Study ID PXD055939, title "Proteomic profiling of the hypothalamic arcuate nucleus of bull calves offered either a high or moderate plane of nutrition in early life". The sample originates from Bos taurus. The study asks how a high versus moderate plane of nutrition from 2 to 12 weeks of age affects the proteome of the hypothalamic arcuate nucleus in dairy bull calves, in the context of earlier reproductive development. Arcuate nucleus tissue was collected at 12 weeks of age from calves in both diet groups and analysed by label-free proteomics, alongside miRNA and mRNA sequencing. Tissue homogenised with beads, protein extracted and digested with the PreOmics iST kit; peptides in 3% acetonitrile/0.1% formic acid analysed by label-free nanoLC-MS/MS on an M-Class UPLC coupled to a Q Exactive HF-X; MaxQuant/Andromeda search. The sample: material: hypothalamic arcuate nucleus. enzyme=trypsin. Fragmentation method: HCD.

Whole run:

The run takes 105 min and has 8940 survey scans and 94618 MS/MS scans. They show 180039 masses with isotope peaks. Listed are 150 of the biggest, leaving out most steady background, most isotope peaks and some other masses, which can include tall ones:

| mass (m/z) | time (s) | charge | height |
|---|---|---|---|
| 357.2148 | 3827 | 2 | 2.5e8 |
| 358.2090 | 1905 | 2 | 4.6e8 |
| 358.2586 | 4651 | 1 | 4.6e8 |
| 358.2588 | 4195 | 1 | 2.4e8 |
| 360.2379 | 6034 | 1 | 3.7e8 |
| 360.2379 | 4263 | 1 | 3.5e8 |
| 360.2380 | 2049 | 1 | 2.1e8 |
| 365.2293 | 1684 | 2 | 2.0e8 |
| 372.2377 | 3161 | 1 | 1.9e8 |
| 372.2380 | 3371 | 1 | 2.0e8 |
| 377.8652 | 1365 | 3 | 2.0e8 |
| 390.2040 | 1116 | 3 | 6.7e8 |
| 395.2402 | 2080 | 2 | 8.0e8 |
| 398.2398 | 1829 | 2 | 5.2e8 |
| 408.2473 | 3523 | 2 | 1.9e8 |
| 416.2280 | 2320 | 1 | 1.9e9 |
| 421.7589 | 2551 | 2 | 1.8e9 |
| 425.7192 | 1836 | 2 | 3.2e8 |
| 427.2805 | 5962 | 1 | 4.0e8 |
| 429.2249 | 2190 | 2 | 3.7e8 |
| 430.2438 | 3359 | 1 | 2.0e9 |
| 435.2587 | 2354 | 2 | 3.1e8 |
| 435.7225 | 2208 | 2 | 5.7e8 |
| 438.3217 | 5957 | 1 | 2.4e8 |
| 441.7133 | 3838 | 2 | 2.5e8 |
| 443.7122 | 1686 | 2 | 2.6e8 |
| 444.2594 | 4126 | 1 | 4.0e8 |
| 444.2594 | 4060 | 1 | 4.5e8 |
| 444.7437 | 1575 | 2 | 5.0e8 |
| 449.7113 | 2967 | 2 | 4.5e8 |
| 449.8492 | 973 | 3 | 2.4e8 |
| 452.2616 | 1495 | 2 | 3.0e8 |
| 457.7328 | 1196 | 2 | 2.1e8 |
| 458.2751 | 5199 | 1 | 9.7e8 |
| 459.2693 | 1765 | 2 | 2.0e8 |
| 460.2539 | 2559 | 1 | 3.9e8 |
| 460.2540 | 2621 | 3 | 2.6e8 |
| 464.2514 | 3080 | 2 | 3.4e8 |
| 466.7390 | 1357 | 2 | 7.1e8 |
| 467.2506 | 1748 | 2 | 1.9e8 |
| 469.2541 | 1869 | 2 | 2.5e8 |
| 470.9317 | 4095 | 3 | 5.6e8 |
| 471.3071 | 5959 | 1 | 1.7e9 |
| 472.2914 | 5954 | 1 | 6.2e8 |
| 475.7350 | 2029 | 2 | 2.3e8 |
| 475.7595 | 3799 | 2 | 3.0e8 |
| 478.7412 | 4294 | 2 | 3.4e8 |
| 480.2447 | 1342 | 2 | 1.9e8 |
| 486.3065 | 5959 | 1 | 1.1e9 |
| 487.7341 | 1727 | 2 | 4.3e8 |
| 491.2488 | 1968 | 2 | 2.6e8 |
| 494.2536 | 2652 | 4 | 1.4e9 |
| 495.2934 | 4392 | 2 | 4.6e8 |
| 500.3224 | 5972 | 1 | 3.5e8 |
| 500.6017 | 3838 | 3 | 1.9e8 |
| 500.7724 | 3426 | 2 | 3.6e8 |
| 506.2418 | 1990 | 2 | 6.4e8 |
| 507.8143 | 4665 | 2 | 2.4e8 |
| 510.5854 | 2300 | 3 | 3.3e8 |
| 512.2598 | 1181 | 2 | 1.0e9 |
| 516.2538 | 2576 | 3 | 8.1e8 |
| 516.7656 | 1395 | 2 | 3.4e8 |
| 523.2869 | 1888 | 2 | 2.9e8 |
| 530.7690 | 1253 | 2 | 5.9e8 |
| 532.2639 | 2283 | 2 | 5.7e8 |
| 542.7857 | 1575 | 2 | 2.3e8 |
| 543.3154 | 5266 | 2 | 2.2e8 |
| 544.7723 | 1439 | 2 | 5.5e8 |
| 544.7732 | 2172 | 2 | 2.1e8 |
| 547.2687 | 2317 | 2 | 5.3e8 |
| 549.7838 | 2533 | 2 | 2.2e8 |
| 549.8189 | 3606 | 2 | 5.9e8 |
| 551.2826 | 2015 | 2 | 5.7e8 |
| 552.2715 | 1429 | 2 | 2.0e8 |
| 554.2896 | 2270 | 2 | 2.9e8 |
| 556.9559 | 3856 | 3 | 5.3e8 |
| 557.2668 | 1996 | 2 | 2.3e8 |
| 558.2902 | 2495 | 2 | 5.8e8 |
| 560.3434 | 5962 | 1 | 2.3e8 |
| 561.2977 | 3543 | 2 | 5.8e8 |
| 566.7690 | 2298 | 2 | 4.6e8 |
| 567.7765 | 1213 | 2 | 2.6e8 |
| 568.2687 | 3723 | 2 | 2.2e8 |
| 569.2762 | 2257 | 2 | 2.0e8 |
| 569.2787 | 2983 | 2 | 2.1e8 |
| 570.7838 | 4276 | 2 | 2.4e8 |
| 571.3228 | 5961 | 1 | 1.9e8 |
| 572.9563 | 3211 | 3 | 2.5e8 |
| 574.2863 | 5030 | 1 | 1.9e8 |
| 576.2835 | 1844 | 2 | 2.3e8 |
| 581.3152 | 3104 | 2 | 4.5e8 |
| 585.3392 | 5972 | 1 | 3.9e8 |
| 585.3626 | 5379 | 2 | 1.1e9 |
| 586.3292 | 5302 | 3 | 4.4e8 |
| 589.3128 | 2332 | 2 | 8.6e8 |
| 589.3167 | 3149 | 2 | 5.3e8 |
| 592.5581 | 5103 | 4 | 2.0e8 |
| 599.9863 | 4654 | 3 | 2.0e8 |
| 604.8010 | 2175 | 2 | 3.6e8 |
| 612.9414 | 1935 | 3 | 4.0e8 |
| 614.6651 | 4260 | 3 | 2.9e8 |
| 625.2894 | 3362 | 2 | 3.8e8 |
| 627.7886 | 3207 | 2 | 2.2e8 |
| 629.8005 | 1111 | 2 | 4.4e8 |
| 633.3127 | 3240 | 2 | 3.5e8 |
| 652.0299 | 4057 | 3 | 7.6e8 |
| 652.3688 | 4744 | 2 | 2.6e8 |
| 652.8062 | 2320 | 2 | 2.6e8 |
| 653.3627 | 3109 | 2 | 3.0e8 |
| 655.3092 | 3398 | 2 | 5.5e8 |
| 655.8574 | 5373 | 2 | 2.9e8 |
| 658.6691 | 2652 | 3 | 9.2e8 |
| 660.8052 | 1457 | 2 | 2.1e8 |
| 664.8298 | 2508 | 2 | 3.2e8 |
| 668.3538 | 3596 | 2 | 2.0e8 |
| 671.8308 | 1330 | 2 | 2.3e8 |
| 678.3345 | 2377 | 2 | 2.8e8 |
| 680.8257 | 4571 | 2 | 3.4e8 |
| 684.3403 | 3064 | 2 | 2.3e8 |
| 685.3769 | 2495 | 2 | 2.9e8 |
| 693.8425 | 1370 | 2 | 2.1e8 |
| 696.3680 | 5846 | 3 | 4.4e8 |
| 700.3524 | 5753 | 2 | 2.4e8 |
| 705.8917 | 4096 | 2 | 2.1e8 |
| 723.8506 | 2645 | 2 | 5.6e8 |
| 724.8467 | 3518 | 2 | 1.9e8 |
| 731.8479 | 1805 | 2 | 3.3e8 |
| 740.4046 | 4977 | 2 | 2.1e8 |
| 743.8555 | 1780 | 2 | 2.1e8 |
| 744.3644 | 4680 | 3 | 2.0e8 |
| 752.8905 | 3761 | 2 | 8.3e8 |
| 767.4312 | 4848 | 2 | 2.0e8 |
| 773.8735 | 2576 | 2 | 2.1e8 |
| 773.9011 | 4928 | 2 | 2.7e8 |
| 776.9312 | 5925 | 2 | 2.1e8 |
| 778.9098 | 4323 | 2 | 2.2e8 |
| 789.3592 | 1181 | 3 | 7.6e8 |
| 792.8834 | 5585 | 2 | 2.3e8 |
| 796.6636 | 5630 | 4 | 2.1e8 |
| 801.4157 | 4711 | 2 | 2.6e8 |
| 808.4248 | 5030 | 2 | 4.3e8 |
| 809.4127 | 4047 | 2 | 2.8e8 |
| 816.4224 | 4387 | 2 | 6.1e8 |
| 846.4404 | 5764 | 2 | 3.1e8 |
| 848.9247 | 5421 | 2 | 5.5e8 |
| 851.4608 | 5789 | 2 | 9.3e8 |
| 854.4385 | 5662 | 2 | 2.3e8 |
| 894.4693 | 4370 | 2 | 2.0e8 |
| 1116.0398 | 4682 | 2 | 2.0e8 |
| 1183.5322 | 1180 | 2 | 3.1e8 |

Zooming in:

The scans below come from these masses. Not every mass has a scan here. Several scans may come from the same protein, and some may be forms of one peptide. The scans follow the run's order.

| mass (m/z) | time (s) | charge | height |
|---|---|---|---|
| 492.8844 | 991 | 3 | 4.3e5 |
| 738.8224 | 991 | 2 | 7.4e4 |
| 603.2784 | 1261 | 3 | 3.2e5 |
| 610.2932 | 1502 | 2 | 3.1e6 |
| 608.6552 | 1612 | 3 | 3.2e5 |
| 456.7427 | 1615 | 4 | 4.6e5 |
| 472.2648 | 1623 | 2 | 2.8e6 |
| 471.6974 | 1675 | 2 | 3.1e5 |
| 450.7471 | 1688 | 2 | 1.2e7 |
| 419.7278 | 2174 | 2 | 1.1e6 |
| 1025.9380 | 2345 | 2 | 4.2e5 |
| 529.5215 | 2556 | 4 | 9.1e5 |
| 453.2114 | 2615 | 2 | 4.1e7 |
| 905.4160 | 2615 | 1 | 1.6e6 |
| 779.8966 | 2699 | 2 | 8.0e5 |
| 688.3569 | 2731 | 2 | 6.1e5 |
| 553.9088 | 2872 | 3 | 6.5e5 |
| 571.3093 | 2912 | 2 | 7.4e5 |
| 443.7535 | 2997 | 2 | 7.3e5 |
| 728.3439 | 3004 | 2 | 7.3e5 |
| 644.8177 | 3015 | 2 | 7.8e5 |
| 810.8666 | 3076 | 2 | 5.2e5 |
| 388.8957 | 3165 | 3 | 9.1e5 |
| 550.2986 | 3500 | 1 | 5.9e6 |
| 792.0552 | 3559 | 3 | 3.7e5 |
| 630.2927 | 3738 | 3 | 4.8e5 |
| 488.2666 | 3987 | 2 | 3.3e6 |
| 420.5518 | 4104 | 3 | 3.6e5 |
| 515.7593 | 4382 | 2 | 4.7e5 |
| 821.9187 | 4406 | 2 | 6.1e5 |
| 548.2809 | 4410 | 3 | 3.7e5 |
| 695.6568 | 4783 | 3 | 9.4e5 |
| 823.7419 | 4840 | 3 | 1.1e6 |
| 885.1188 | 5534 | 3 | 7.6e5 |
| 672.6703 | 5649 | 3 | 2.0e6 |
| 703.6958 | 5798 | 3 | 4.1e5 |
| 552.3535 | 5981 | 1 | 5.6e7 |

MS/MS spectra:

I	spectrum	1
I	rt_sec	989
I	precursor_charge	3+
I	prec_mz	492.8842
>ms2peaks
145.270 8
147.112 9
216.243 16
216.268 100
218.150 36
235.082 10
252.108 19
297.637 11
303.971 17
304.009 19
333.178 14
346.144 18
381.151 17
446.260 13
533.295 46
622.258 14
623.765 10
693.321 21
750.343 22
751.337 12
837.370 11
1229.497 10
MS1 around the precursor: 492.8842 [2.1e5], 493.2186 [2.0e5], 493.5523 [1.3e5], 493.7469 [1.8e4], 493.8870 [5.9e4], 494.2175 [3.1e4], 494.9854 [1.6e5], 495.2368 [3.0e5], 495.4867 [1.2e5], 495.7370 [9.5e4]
ID: NHETGTSGC(cam)SIDAK (high, 99%)
Ions assigned:
147.112	y1
218.150	y2
235.082	b2-NH3
252.108	b2
333.178	y3
381.151	b3
446.260	y4
533.295	y5
622.258	b6-H2O
693.321	y6
750.343	y7
837.370	y8

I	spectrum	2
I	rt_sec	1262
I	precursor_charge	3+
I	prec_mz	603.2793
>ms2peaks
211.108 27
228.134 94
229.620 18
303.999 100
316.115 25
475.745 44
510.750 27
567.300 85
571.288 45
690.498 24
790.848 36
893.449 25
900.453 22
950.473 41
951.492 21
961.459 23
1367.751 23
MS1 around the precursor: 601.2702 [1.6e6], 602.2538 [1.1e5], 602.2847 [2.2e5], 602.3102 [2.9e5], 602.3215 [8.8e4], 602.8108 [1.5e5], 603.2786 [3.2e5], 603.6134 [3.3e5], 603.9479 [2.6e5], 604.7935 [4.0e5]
ID: VQAEDEADGPQTPHASR (fairly high, 90%)
Ions assigned:
211.108	b2-NH3
228.134	b2
316.115	int(AED)
475.745	y9++
567.300	y5
790.848	y15++
893.449	y8
950.473	y9

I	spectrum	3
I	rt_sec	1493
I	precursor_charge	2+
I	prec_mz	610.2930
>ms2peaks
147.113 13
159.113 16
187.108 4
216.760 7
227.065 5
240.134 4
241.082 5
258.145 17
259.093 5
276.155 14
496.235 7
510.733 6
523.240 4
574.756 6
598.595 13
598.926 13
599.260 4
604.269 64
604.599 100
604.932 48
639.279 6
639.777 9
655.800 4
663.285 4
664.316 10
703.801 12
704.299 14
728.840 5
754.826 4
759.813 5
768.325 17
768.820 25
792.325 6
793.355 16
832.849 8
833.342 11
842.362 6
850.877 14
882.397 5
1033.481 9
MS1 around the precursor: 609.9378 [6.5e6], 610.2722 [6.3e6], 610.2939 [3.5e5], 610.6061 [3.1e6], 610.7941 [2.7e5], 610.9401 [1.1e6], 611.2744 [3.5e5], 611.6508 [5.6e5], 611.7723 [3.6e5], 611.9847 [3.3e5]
ID: SVDENLEQTGK (low, 60%) or LLAEEEEEEK at M+1 (very low, 5%)
Ions assigned, assuming the first:
147.113	y1
159.113	a2
187.108	b2
1033.481	y9

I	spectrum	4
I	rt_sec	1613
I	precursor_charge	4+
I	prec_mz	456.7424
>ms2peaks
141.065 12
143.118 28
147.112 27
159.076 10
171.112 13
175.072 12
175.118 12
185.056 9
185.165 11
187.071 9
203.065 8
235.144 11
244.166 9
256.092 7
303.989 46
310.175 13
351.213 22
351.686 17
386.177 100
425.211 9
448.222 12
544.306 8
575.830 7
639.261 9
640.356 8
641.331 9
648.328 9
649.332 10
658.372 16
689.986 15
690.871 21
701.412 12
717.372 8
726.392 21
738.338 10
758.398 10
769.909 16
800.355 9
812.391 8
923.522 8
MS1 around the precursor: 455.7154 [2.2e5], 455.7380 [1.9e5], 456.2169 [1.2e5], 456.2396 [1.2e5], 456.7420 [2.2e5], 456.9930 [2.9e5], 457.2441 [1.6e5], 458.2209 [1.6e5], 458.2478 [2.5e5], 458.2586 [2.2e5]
ID: VADSATEVQHKPTEALK (high, 99%)
Ions assigned:
143.118	a2
147.112	y1
171.112	b2
575.830	y10++
640.356	y11++
658.372	y6
690.871	y12++
726.392	y13++
769.909	y14++
923.522	y8

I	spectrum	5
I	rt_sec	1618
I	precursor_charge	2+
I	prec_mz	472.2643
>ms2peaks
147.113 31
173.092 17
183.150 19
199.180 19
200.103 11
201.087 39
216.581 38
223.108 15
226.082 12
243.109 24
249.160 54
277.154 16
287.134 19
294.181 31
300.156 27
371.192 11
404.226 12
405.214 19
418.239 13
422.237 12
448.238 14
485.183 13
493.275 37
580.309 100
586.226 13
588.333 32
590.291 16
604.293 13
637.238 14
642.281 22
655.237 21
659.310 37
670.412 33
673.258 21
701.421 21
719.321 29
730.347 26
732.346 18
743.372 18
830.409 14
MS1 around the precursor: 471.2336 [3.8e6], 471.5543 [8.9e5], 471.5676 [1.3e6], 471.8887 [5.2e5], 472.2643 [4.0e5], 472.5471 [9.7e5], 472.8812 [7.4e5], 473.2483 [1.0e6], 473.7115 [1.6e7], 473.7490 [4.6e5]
ID: NQIAAEVAK (fairly high, 90%)
Ions assigned:
147.113	y1
226.082	b2-NH3
243.109	b2
588.333	y6
701.421	y7

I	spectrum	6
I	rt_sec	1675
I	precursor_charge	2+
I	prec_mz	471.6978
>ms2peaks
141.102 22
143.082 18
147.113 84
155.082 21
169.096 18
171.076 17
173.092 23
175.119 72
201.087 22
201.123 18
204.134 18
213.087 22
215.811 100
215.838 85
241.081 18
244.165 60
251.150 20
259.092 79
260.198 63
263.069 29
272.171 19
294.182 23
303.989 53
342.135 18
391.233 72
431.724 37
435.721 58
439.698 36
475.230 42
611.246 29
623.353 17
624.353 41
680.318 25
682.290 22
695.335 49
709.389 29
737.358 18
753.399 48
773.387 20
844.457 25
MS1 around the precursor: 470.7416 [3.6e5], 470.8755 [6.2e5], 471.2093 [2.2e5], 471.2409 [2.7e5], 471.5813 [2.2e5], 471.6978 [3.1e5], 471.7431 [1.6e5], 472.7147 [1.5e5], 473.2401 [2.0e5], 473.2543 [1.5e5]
ID: M(ox)DSSDPFK (high, 99%)
Ions assigned:
147.113	y1
263.069	b2
294.182	y2
391.233	y3
439.698	p-CH4SO++
680.318	y6

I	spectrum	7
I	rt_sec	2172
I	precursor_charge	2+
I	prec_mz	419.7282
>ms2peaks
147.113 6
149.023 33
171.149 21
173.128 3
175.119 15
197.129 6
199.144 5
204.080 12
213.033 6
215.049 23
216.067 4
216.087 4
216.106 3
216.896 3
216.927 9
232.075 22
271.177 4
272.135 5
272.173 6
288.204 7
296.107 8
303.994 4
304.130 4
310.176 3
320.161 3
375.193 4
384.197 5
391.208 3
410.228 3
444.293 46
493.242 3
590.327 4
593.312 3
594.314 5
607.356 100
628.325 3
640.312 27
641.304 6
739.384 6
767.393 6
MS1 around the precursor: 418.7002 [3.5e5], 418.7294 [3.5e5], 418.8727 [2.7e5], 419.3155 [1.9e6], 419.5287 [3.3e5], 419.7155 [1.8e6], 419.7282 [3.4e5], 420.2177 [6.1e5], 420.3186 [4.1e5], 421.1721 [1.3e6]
ID: VVFC(cam)SVK (fairly high, 95%)
Ions assigned:
147.113	y1
171.149	a2
199.144	b2
493.242	y4
640.312	y5
739.384	y6

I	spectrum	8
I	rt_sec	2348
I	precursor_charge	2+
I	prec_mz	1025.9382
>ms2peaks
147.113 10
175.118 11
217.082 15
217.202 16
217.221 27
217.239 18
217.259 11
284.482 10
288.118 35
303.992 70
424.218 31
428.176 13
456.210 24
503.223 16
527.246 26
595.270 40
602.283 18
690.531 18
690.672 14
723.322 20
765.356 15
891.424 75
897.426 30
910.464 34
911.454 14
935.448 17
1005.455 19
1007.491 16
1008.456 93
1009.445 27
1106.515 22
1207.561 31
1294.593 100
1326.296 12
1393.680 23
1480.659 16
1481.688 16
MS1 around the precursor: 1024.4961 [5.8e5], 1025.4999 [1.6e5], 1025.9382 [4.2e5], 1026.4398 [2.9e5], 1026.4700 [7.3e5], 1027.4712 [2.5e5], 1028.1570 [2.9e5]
ID: unassigned

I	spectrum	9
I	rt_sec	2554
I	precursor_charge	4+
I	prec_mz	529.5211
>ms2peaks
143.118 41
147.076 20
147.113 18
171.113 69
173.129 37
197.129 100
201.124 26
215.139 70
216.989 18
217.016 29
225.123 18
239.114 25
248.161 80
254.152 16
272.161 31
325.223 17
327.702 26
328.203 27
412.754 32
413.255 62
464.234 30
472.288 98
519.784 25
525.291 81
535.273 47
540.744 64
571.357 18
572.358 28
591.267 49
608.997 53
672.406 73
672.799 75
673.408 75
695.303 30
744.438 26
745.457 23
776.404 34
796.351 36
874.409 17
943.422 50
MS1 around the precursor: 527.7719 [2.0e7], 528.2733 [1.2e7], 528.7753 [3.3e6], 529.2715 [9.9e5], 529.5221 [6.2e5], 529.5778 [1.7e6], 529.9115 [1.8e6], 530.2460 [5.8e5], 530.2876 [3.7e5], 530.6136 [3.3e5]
ID: SSDPRPQPAEPPDHLTITR at M+1 (very low, 30%)
Ions assigned:
147.076	a2
472.288	y4-H2O
525.291	y9++
608.997	y16+++

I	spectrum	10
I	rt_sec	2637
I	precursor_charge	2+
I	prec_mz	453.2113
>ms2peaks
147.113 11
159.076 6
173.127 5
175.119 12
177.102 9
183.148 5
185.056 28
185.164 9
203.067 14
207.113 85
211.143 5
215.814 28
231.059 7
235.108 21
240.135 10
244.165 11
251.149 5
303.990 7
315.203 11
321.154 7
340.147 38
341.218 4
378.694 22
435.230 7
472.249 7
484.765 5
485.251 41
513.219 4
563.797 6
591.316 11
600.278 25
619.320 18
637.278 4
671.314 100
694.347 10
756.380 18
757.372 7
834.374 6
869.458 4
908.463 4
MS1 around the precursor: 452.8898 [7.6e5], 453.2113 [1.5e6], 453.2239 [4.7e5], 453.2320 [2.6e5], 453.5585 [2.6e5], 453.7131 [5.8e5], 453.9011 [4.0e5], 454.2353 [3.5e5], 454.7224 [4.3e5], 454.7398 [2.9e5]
ID: AYADFYR (high, 99%)
Ions assigned:
175.119	y1
207.113	a2
235.108	b2
321.154	y2-NH3
485.251	y3
600.278	y4
671.314	y5
834.374	y6

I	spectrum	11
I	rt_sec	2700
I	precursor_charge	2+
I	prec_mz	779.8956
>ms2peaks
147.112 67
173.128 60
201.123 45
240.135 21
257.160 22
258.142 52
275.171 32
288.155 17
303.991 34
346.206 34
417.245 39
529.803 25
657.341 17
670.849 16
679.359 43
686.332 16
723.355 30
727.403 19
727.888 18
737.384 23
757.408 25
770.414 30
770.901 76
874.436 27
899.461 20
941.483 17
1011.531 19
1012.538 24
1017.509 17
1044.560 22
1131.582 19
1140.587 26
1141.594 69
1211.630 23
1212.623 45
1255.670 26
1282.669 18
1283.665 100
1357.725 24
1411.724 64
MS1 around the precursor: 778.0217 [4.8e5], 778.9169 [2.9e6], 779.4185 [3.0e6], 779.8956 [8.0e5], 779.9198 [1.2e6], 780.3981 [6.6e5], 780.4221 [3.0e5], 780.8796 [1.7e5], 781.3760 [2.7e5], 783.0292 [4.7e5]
ID: LGQESGLHSFEQVK (medium, 80%) or LGQESGLHSFEVQK (very low, 10%)
Ions assigned, assuming the first:
147.112	y1
686.332	y12-NH3++
723.355	y13++
737.384	y6
770.901	p-H2O++
874.436	y7
1044.560	y9
1131.582	y10
Further peaks fit a co-eluting peptide: TVSPDRLELEAAQK, charge 2, m/z 778.92; its peaks: b2 201.123, y2 275.171, b3 288.155, y3 346.206, y4 417.245, b10 1140.587, b11 1211.630, b12 1282.669

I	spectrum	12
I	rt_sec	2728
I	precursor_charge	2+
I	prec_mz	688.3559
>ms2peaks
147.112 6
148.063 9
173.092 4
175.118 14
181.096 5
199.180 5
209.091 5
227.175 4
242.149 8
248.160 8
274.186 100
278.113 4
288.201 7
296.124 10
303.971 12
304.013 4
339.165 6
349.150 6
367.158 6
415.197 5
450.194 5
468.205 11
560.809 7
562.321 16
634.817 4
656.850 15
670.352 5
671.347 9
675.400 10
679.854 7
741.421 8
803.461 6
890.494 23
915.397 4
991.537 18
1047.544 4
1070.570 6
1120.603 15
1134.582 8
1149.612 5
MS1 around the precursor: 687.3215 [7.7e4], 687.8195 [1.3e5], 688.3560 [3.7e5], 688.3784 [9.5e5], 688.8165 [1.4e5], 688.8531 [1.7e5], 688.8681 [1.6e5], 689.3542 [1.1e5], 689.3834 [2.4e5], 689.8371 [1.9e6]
ID: EPSATSQISNLTK (high, 99%)
Ions assigned:
147.112	y1
209.091	b2-H2O
248.160	y2
296.124	b3-H2O
367.158	b4-H2O
468.205	b5-H2O
562.321	y5
675.400	y6
679.854	p-NH3++
803.461	y7
890.494	y8
991.537	y9
1149.612	y11

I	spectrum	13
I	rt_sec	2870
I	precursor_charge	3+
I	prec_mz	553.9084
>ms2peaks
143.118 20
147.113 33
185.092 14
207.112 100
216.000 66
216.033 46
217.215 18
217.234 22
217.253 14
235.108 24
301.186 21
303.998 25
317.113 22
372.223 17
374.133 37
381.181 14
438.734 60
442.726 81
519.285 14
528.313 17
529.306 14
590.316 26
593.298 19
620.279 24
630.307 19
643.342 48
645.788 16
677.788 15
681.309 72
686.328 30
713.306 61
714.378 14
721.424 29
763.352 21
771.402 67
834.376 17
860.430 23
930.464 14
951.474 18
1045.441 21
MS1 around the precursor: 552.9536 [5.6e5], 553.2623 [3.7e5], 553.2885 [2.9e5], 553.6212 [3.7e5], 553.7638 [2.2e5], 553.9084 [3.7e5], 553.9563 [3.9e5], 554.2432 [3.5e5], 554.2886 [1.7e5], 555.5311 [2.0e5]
ID: AYADFYRNYDSM(ox)K (fairly high, 90%)
Ions assigned:
147.113	y1
207.112	a2
235.108	b2
381.181	y3
620.279	y9++
645.788	y10-CH4SO++
677.788	y10++
681.309	y11-CH4SO++
713.306	y11++

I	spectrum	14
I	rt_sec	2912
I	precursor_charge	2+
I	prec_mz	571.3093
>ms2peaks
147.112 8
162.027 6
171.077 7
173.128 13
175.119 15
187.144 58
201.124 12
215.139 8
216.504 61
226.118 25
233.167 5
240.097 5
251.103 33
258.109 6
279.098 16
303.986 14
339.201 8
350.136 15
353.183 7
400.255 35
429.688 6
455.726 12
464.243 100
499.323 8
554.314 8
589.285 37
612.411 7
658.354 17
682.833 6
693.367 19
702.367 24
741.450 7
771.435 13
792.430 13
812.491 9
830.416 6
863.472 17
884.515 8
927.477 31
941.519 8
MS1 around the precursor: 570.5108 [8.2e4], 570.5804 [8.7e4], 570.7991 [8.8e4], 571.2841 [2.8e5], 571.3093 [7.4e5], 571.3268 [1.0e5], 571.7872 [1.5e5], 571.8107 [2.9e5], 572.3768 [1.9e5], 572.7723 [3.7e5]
ID: TLPQLPSEEK (high, 99%)
Ions assigned:
147.112	y1
187.144	a2
215.139	b2
339.201	int(LPQ)
455.726	y8-NH3++
464.243	y8++
589.285	y5
702.367	y6
927.477	y8
Further peaks fit a co-eluting peptide: VTEAEIVPVGK, charge 2, m/z 571.33; its peaks: b2 201.124, y4 400.255, y5 499.323, y6 612.411, y7 741.450, y8 812.491

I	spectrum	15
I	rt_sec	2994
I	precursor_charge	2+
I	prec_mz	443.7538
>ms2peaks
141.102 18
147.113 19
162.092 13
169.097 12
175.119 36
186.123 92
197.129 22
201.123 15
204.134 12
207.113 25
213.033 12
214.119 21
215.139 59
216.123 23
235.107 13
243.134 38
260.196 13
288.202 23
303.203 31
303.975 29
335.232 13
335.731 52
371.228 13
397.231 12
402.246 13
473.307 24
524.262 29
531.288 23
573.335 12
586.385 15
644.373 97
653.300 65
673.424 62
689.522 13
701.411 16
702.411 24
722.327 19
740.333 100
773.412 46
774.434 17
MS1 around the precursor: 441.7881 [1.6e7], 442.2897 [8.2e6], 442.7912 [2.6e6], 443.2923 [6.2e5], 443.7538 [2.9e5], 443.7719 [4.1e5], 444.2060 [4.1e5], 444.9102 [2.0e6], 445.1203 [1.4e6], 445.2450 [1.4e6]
ID: LEIENLR (high, 98%)
Ions assigned:
175.119	y1
215.139	a2
243.134	b2
288.202	y2
402.246	y3
531.288	y4
644.373	y5
773.412	y6

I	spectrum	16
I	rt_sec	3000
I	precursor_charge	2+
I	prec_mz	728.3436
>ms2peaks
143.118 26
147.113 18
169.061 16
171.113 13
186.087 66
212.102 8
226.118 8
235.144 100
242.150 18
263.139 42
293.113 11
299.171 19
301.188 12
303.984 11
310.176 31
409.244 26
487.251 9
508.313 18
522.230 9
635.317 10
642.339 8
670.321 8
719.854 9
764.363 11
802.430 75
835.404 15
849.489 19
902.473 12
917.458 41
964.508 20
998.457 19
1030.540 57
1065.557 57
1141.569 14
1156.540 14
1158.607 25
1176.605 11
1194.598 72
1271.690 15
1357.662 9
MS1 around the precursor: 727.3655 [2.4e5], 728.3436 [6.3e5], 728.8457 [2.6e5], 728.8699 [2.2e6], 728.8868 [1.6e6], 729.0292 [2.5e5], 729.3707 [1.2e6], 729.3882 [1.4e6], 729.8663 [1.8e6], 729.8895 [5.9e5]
ID: GIEGTYAELC(cam)TNK (fairly high, 90%)
Ions assigned:
143.118	a2
147.113	y1
171.113	b2
522.230	y4
635.317	y5
764.363	y6
835.404	y7
998.457	y8
1156.540	y10
Further peaks fit a co-eluting peptide: VYETDNNIVVYK, charge 2, m/z 728.87; its peaks: b2 263.139, y2 310.176, y3 409.244, y4 508.313, y7 849.489, y8 964.508, y9 1065.557, y10 1194.598, y11 1357.662

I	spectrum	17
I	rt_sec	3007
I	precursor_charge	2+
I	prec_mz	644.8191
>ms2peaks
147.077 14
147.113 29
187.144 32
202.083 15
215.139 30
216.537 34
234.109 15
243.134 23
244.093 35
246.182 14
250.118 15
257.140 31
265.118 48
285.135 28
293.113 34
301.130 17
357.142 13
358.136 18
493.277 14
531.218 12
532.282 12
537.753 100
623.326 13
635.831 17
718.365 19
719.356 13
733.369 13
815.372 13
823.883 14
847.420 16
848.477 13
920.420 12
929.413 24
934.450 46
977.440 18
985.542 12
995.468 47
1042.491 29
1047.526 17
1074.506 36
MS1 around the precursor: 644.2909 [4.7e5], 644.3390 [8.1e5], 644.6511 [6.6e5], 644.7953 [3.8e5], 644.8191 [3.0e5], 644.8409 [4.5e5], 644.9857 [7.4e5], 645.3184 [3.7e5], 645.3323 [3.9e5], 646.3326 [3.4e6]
ID: TLPGSDWTANAR (fairly high, 90%)
Ions assigned:
187.144	a2
215.139	b2
357.142	int(PGSD)
532.282	y5
537.753	y10++
718.365	y6
815.372	y7-H2O
920.420	y8
977.440	y9
1074.506	y10
Further peaks fit a co-eluting peptide: ELISNASDALEK, charge 2, m/z 645.33; its peaks: y1 147.113, b2 243.134, y7 733.369, y8 847.420, y9 934.450, y10 1047.526

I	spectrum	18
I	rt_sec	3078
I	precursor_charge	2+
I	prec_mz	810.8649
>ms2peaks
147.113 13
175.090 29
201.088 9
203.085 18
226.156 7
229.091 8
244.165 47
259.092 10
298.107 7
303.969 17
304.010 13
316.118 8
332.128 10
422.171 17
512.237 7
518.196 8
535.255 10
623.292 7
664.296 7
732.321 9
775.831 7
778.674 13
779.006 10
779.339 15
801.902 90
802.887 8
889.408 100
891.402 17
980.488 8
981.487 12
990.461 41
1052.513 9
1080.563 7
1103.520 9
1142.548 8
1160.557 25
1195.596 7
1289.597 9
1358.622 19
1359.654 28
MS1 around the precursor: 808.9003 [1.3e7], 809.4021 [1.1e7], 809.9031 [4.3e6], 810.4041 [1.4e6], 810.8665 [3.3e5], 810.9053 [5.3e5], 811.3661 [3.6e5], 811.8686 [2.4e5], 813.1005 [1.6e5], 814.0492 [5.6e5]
ID: AMEEGLTPQEIC(cam)DK (high, 99%)
Ions assigned:
147.113	y1
175.090	a2
203.085	b2
259.092	int(EE)
332.128	b3
422.171	y3
518.196	b5
535.255	y4
664.296	y5
732.321	b7
889.408	y7
990.461	y8
1142.548	y10-H2O
1160.557	y10
1289.597	y11

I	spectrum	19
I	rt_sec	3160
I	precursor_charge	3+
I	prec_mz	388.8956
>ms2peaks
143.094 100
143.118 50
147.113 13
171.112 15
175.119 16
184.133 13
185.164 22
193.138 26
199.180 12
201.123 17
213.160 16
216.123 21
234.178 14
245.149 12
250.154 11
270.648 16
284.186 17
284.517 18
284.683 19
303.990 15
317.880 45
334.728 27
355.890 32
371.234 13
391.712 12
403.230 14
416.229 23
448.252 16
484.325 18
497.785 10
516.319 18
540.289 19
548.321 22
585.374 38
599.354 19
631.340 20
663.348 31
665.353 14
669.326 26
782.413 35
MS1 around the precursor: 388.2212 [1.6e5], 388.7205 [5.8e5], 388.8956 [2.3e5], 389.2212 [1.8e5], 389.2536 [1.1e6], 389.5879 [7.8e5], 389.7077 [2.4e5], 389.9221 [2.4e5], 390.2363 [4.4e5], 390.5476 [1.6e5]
ID: AVVLLEHVER (high, 99%)
Ions assigned:
143.118	a2
171.112	b2
175.119	y1
270.648	y4++
391.712	y6++
403.230	y3
448.252	y7++
497.785	y8++
540.289	y4
669.326	y5
782.413	y6

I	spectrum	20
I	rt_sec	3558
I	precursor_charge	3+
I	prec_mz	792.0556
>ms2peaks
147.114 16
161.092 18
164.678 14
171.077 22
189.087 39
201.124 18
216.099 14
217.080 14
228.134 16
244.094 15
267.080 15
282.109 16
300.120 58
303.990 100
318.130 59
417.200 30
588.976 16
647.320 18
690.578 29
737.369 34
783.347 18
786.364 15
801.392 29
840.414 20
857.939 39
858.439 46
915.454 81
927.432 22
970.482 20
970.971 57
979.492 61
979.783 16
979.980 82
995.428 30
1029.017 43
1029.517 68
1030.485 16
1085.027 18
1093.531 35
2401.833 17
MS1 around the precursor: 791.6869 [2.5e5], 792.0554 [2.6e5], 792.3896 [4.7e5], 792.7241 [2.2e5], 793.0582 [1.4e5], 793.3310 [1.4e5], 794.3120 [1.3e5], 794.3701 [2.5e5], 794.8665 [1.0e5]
ID: TSEVQDLQDEVQRENTNLQK (fairly high, 90%)
Ions assigned:
147.114	y1
161.092	a2
171.077	b2-H2O
189.087	b2
216.099	int(NT)
217.080	int(SE)
228.134	int(VQ)
244.094	int(QD)
300.120	b3-H2O
318.130	b3
417.200	b4
737.369	y12++
801.392	y13++
857.939	y14++
858.439	y14++ isotope
915.454	y15++
970.482	y16-H2O++
970.971	y16-NH3++
979.492	y16++
1029.017	y17++
1029.517	y17++ isotope
1085.027	y18-NH3++
1093.531	y18++

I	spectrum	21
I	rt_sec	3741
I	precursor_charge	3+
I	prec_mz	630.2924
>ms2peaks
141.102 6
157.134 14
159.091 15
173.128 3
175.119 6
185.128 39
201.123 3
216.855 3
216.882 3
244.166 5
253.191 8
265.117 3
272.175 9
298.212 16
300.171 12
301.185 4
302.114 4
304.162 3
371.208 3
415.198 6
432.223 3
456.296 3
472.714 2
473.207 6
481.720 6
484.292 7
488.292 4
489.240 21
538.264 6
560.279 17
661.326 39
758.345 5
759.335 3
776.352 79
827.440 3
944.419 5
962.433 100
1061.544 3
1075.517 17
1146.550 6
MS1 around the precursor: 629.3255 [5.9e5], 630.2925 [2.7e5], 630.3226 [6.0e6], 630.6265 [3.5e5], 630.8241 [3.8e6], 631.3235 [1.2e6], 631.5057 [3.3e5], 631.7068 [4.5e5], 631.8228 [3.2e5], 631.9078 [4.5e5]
ID: YEAPDHWYPQDLQAR (low, 60%) or SIC(cam)MIHKYNHDGEAGR at M+1 (very low, 15%)
Ions assigned, assuming the first:
159.091	imm(W)
175.119	y1
265.117	a2
758.345	b12++
827.440	y7
Further peaks fit a co-eluting peptide: LAIWDTAGQER, charge 2, m/z 630.32; its peaks: b2 185.128, b3 298.212, y2 304.162, y3 432.223, b4 484.292, y4 489.240, y5 560.279, y6 661.326, y7 776.352, y8 962.433, y9 1075.517, y10 1146.550

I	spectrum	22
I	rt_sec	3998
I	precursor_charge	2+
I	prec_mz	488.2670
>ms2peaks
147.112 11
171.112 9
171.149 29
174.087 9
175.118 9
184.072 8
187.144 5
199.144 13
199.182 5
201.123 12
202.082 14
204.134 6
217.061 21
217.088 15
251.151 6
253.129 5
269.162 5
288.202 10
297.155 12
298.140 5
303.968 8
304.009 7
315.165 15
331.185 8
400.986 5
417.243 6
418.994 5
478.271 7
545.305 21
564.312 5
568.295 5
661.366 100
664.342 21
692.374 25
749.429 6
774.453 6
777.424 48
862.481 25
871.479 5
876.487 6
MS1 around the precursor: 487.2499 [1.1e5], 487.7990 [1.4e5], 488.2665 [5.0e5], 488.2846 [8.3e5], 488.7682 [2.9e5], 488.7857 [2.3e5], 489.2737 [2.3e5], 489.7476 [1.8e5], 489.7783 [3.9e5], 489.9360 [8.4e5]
ID: NSIPFELR (high, 99%)
Ions assigned:
174.087	a2
175.118	y1
184.072	b2-H2O
202.082	b2
288.202	y2
297.155	b3-H2O
298.140	b3-NH3
315.165	b3
331.185	y5++
417.243	y3
564.312	y4
661.366	y5
774.453	y6

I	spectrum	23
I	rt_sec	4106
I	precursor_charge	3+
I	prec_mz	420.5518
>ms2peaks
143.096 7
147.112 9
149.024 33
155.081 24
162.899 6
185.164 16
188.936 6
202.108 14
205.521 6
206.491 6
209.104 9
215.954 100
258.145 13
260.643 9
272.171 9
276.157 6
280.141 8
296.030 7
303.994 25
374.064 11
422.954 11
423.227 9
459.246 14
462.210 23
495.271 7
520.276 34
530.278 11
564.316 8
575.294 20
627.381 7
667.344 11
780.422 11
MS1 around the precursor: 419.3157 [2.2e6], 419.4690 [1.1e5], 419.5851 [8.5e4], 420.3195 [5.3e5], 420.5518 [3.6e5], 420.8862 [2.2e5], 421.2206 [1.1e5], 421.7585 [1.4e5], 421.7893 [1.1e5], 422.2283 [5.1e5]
ID: EAAAHLFPFEK (high, 99%)
Ions assigned:
147.112	y1
258.145	y2-H2O
260.643	y4++
276.157	y2
280.141	int(AAH)
423.227	y3
459.246	y7++
462.210	b5-H2O
495.271	int(HLFP)
520.276	y4
530.278	y9++
575.294	b6-H2O
667.344	y5
780.422	y6

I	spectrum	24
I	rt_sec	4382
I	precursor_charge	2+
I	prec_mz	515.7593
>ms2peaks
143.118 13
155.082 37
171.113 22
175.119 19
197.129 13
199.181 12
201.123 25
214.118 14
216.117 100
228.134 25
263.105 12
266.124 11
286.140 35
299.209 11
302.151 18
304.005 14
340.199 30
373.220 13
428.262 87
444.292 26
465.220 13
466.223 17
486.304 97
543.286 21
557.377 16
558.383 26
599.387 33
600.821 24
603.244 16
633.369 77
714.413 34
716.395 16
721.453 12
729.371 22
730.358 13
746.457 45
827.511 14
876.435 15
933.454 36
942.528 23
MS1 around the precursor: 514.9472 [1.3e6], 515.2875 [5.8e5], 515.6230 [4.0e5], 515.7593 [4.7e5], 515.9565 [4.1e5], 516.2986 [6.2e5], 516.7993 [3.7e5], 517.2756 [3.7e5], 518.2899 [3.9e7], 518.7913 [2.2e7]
ID: PGFWDPVGR (high, 99%)
Ions assigned:
155.082	b2
175.119	y1
302.151	b3
428.262	y4
543.286	y5
603.244	b5
729.371	y6
876.435	y7
933.454	y8

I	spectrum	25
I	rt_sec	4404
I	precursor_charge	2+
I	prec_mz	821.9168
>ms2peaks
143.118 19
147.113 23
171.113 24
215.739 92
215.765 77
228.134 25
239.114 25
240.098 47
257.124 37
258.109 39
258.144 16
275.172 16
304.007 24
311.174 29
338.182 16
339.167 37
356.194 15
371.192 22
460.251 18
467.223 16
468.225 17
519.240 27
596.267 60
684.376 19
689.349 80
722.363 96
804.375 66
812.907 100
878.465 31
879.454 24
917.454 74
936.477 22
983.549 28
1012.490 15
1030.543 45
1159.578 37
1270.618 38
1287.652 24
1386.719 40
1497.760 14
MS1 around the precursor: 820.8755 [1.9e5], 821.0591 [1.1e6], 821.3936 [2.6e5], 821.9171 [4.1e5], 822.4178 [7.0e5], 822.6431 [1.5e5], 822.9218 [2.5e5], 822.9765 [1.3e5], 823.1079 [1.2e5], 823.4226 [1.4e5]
ID: QQVQELLDGLDEQK (high, 99%)
Ions assigned:
143.118	int(GL-CO)
147.113	y1
171.113	int(GL)
228.134	int(QV)
239.114	b2-H2O
240.098	b2-NH3
257.124	b2
258.109	int(QE)
258.144	y2-NH3
275.172	y2
338.182	b3-H2O
339.167	b3-NH3
356.194	b3
371.192	int(QEL)
467.223	b4-NH3
519.240	y4
596.267	b5-NH3
689.349	y6
804.375	y7
812.907	p-H2O++
917.454	y8
936.477	b8-H2O
1030.543	y9
1159.578	y10
1270.618	y11-NH3
1287.652	y11
1386.719	y12
1497.760	y13-NH3

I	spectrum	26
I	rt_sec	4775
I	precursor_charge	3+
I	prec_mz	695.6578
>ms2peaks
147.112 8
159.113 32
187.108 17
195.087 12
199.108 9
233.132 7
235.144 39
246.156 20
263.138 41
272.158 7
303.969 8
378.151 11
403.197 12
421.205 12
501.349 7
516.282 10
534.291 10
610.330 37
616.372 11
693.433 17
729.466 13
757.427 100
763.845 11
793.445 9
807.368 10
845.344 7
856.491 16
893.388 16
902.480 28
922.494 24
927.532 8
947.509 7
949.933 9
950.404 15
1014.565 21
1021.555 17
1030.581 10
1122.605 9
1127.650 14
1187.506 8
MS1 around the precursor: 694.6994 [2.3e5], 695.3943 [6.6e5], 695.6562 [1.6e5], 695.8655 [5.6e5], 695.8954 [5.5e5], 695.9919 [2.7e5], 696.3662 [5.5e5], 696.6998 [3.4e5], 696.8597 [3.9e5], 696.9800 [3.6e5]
ID: SVIGDSPELFTHYYDDAR (fairly high, 90%)
Ions assigned:
159.113	a2
187.108	b2
246.156	y2
763.845	y12++
807.368	y13++
893.388	y15++
949.933	y16++
1187.506	y9
Further peaks fit a co-eluting peptide: YVISAVPPVLGM(ox)K, charge 2, m/z 695.40; its peaks: y1 147.112, b2 263.138, b5 534.291, y7 757.427, y8 856.491, y9 927.532, y10 1014.565, y11 1127.650

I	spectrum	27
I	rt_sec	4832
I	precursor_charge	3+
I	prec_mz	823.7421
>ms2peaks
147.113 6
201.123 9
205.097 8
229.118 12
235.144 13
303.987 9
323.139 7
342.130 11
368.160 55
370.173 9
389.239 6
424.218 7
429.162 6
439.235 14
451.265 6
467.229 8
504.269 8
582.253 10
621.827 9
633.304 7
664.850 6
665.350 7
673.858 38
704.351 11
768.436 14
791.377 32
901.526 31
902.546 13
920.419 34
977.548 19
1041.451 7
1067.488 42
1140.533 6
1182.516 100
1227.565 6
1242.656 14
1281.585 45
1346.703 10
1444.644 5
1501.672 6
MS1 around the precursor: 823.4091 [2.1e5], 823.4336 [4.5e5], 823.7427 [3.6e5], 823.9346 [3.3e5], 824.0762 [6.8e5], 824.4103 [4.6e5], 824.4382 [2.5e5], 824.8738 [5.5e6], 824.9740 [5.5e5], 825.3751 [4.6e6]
ID: GLTM(ox)LDHEQVSPEDPGAQFLIR (low, 60%)
Ions assigned:
451.265	y8++
621.827	y11++
901.526	y8
1140.533	b10
1227.565	b11
1242.656	y11

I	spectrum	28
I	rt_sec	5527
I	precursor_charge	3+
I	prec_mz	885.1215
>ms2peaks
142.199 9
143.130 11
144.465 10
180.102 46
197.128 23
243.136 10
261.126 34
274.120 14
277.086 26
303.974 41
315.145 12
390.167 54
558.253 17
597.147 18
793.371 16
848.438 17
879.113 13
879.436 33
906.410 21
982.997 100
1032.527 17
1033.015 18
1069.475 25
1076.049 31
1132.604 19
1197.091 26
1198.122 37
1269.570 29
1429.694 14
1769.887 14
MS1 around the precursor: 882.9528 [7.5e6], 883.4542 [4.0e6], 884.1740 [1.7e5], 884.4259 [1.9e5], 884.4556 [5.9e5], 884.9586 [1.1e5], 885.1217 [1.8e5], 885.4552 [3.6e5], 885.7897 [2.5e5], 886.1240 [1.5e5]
ID: IM(ox)ELSVPVPLEHDTDISESGISLR (fairly high, 90%)
Ions assigned:
197.128	b2-CH4SO
243.136	int(EL)
261.126	b2
277.086	int(M(ox)E)
390.167	b3
848.438	y8
879.113	p-H2O+++
879.436	p-NH3+++
982.997	y18++
1032.527	y19++
1076.049	y20++
1132.604	y21++
1197.091	y22++
1429.694	y13

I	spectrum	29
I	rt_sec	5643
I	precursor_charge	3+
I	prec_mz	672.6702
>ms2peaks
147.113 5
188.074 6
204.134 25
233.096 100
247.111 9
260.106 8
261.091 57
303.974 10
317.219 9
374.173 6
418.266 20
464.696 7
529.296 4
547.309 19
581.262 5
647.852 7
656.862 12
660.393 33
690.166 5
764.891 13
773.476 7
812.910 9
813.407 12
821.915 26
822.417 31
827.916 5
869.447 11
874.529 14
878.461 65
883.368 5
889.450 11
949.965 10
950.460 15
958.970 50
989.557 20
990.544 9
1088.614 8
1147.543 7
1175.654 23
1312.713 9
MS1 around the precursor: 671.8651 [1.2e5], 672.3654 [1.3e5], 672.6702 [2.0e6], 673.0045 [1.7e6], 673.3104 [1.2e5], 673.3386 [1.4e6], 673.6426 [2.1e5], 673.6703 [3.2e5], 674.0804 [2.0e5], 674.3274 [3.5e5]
ID: unknown

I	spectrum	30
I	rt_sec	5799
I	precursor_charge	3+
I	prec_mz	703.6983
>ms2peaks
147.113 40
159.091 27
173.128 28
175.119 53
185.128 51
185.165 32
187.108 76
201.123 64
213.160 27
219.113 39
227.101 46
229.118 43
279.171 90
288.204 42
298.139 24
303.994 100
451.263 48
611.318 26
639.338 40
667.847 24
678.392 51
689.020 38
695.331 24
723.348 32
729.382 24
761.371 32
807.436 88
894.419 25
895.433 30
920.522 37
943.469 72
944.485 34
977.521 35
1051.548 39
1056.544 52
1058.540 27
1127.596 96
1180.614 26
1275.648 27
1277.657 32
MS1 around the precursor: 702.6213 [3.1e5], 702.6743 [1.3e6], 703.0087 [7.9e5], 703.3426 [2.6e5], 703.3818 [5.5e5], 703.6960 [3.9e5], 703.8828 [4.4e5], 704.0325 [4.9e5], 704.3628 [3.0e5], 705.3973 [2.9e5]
ID: LAQGEYVAPEMIENIYIR (high, 99%)
Ions assigned:
175.119	y1
185.128	b2
288.204	y2
298.139	int(APE)
451.263	y3
639.338	y10++
678.392	y5
761.371	b7
807.436	y6
920.522	y7
1051.548	y8
1180.614	y9
1277.657	y10

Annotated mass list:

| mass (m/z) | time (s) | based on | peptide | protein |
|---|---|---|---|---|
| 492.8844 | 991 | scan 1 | NHETGTSGC(cam)SIDAK | CEP170 |
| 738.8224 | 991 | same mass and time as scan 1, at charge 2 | NHETGTSGC(cam)SIDAK | CEP170 |
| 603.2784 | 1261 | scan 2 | VQAEDEADGPQTPHASR | CLIP1 |
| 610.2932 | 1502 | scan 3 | SVDENLEQTGK (uncertain) | ACBD5 (or a close relative), if the peptide is right |
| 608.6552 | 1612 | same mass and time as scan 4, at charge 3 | VADSATEVQHKPTEALK | CEP170 |
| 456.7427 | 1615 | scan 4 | VADSATEVQHKPTEALK | CEP170 |
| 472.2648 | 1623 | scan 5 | NQIAAEVAK | MARS1 |
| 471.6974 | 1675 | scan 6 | M(ox)DSSDPFK | EPS15 |
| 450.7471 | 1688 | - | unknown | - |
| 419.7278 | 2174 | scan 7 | VVFC(cam)SVK | SAE1 |
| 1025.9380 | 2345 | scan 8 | unknown | - |
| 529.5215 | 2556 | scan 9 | SSDPRPQPAEPPDHLTITR at M+1 (only a guess) | CEP170, if the peptide is right |
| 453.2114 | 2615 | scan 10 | AYADFYR | COX6C |
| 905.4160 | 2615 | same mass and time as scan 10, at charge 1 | AYADFYR | COX6C |
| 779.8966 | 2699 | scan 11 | LGQESGLHSFEQVK (uncertain) | ACSL6, if the peptide is right |
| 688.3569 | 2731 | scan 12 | EPSATSQISNLTK | CLIP1 |
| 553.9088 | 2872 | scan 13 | AYADFYRNYDSM(ox)K | COX6C |
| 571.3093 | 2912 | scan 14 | TLPQLPSEEK | CEP170 |
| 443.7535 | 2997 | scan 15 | LEIENLR | CLIP1 |
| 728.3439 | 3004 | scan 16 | GIEGTYAELC(cam)TNK | ACSL6 |
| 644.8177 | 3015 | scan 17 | TLPGSDWTANAR | MARS1 |
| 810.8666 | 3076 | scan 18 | AMEEGLTPQEIC(cam)DK | MARS1 |
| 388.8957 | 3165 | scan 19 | AVVLLEHVER | ACSL6 |
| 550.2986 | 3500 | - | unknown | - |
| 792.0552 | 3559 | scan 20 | TSEVQDLQDEVQRENTNLQK | EPS15 |
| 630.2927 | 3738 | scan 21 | YEAPDHWYPQDLQAR (uncertain) | GSTT2, if the peptide is right |
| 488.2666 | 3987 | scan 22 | NSIPFELR | GSTT2 |
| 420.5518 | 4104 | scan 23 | EAAAHLFPFEK | XPC |
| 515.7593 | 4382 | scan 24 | PGFWDPVGR | ACBD5 (or a close relative) |
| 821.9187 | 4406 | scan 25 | QQVQELLDGLDEQK | EPS15 |
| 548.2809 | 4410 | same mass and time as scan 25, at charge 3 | QQVQELLDGLDEQK | EPS15 |
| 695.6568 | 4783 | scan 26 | SVIGDSPELFTHYYDDAR | ACSL6 |
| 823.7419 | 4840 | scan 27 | GLTM(ox)LDHEQVSPEDPGAQFLIR (uncertain) | SAE1, if the peptide is right |
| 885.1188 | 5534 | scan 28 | IM(ox)ELSVPVPLEHDTDISESGISLR | CEP170 |
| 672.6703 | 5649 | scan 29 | unknown | - |
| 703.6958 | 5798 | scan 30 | LAQGEYVAPEMIENIYIR | ACSL6 |
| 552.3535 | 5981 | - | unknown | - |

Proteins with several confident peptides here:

- Scans 1, 4, 14 and 28: 4 peptides of Centrosomal protein of 170 kDa (CEP170, A0A3Q1MBV9). These scans cover residues 143-159, 204-217, 665-688 and 706-715 of its 1647 residues. Scan 9 may belong here too.
- Scans 2, 12 and 15: 3 peptides of CAP-Gly domain containing linker protein 1 (CLIP1, A0A3Q1LQZ3). These scans cover residues 128-144, 178-190 and 742-748 of its 2180 residues.
- Scans 5, 17 and 18: 3 peptides of Methionine--tRNA ligase, cytoplasmic (MARS1, Q2T9L8). These scans cover residues 322-335, 468-479 and 865-873 of its 898 residues.
- Scans 6, 20 and 25: 3 peptides of Epidermal growth factor receptor pathway substrate 15 (EPS15, A0A3Q1NM87). These scans cover residues 388-407, 413-426 and 829-836 of its 931 residues.
- Scans 10 and 13: 2 peptides of Cytochrome c oxidase subunit 6C (COX6C, P04038). These scans cover residues 47-59 of its 74 residues.
- Scans 16, 19, 26 and 30: 4 peptides of Long-chain-fatty-acid--CoA ligase (ACSL6, A0A3Q1ME91). These scans cover residues 95-112, 228-237, 584-601 and 638-650 of its 719 residues. Scan 11 may belong here too.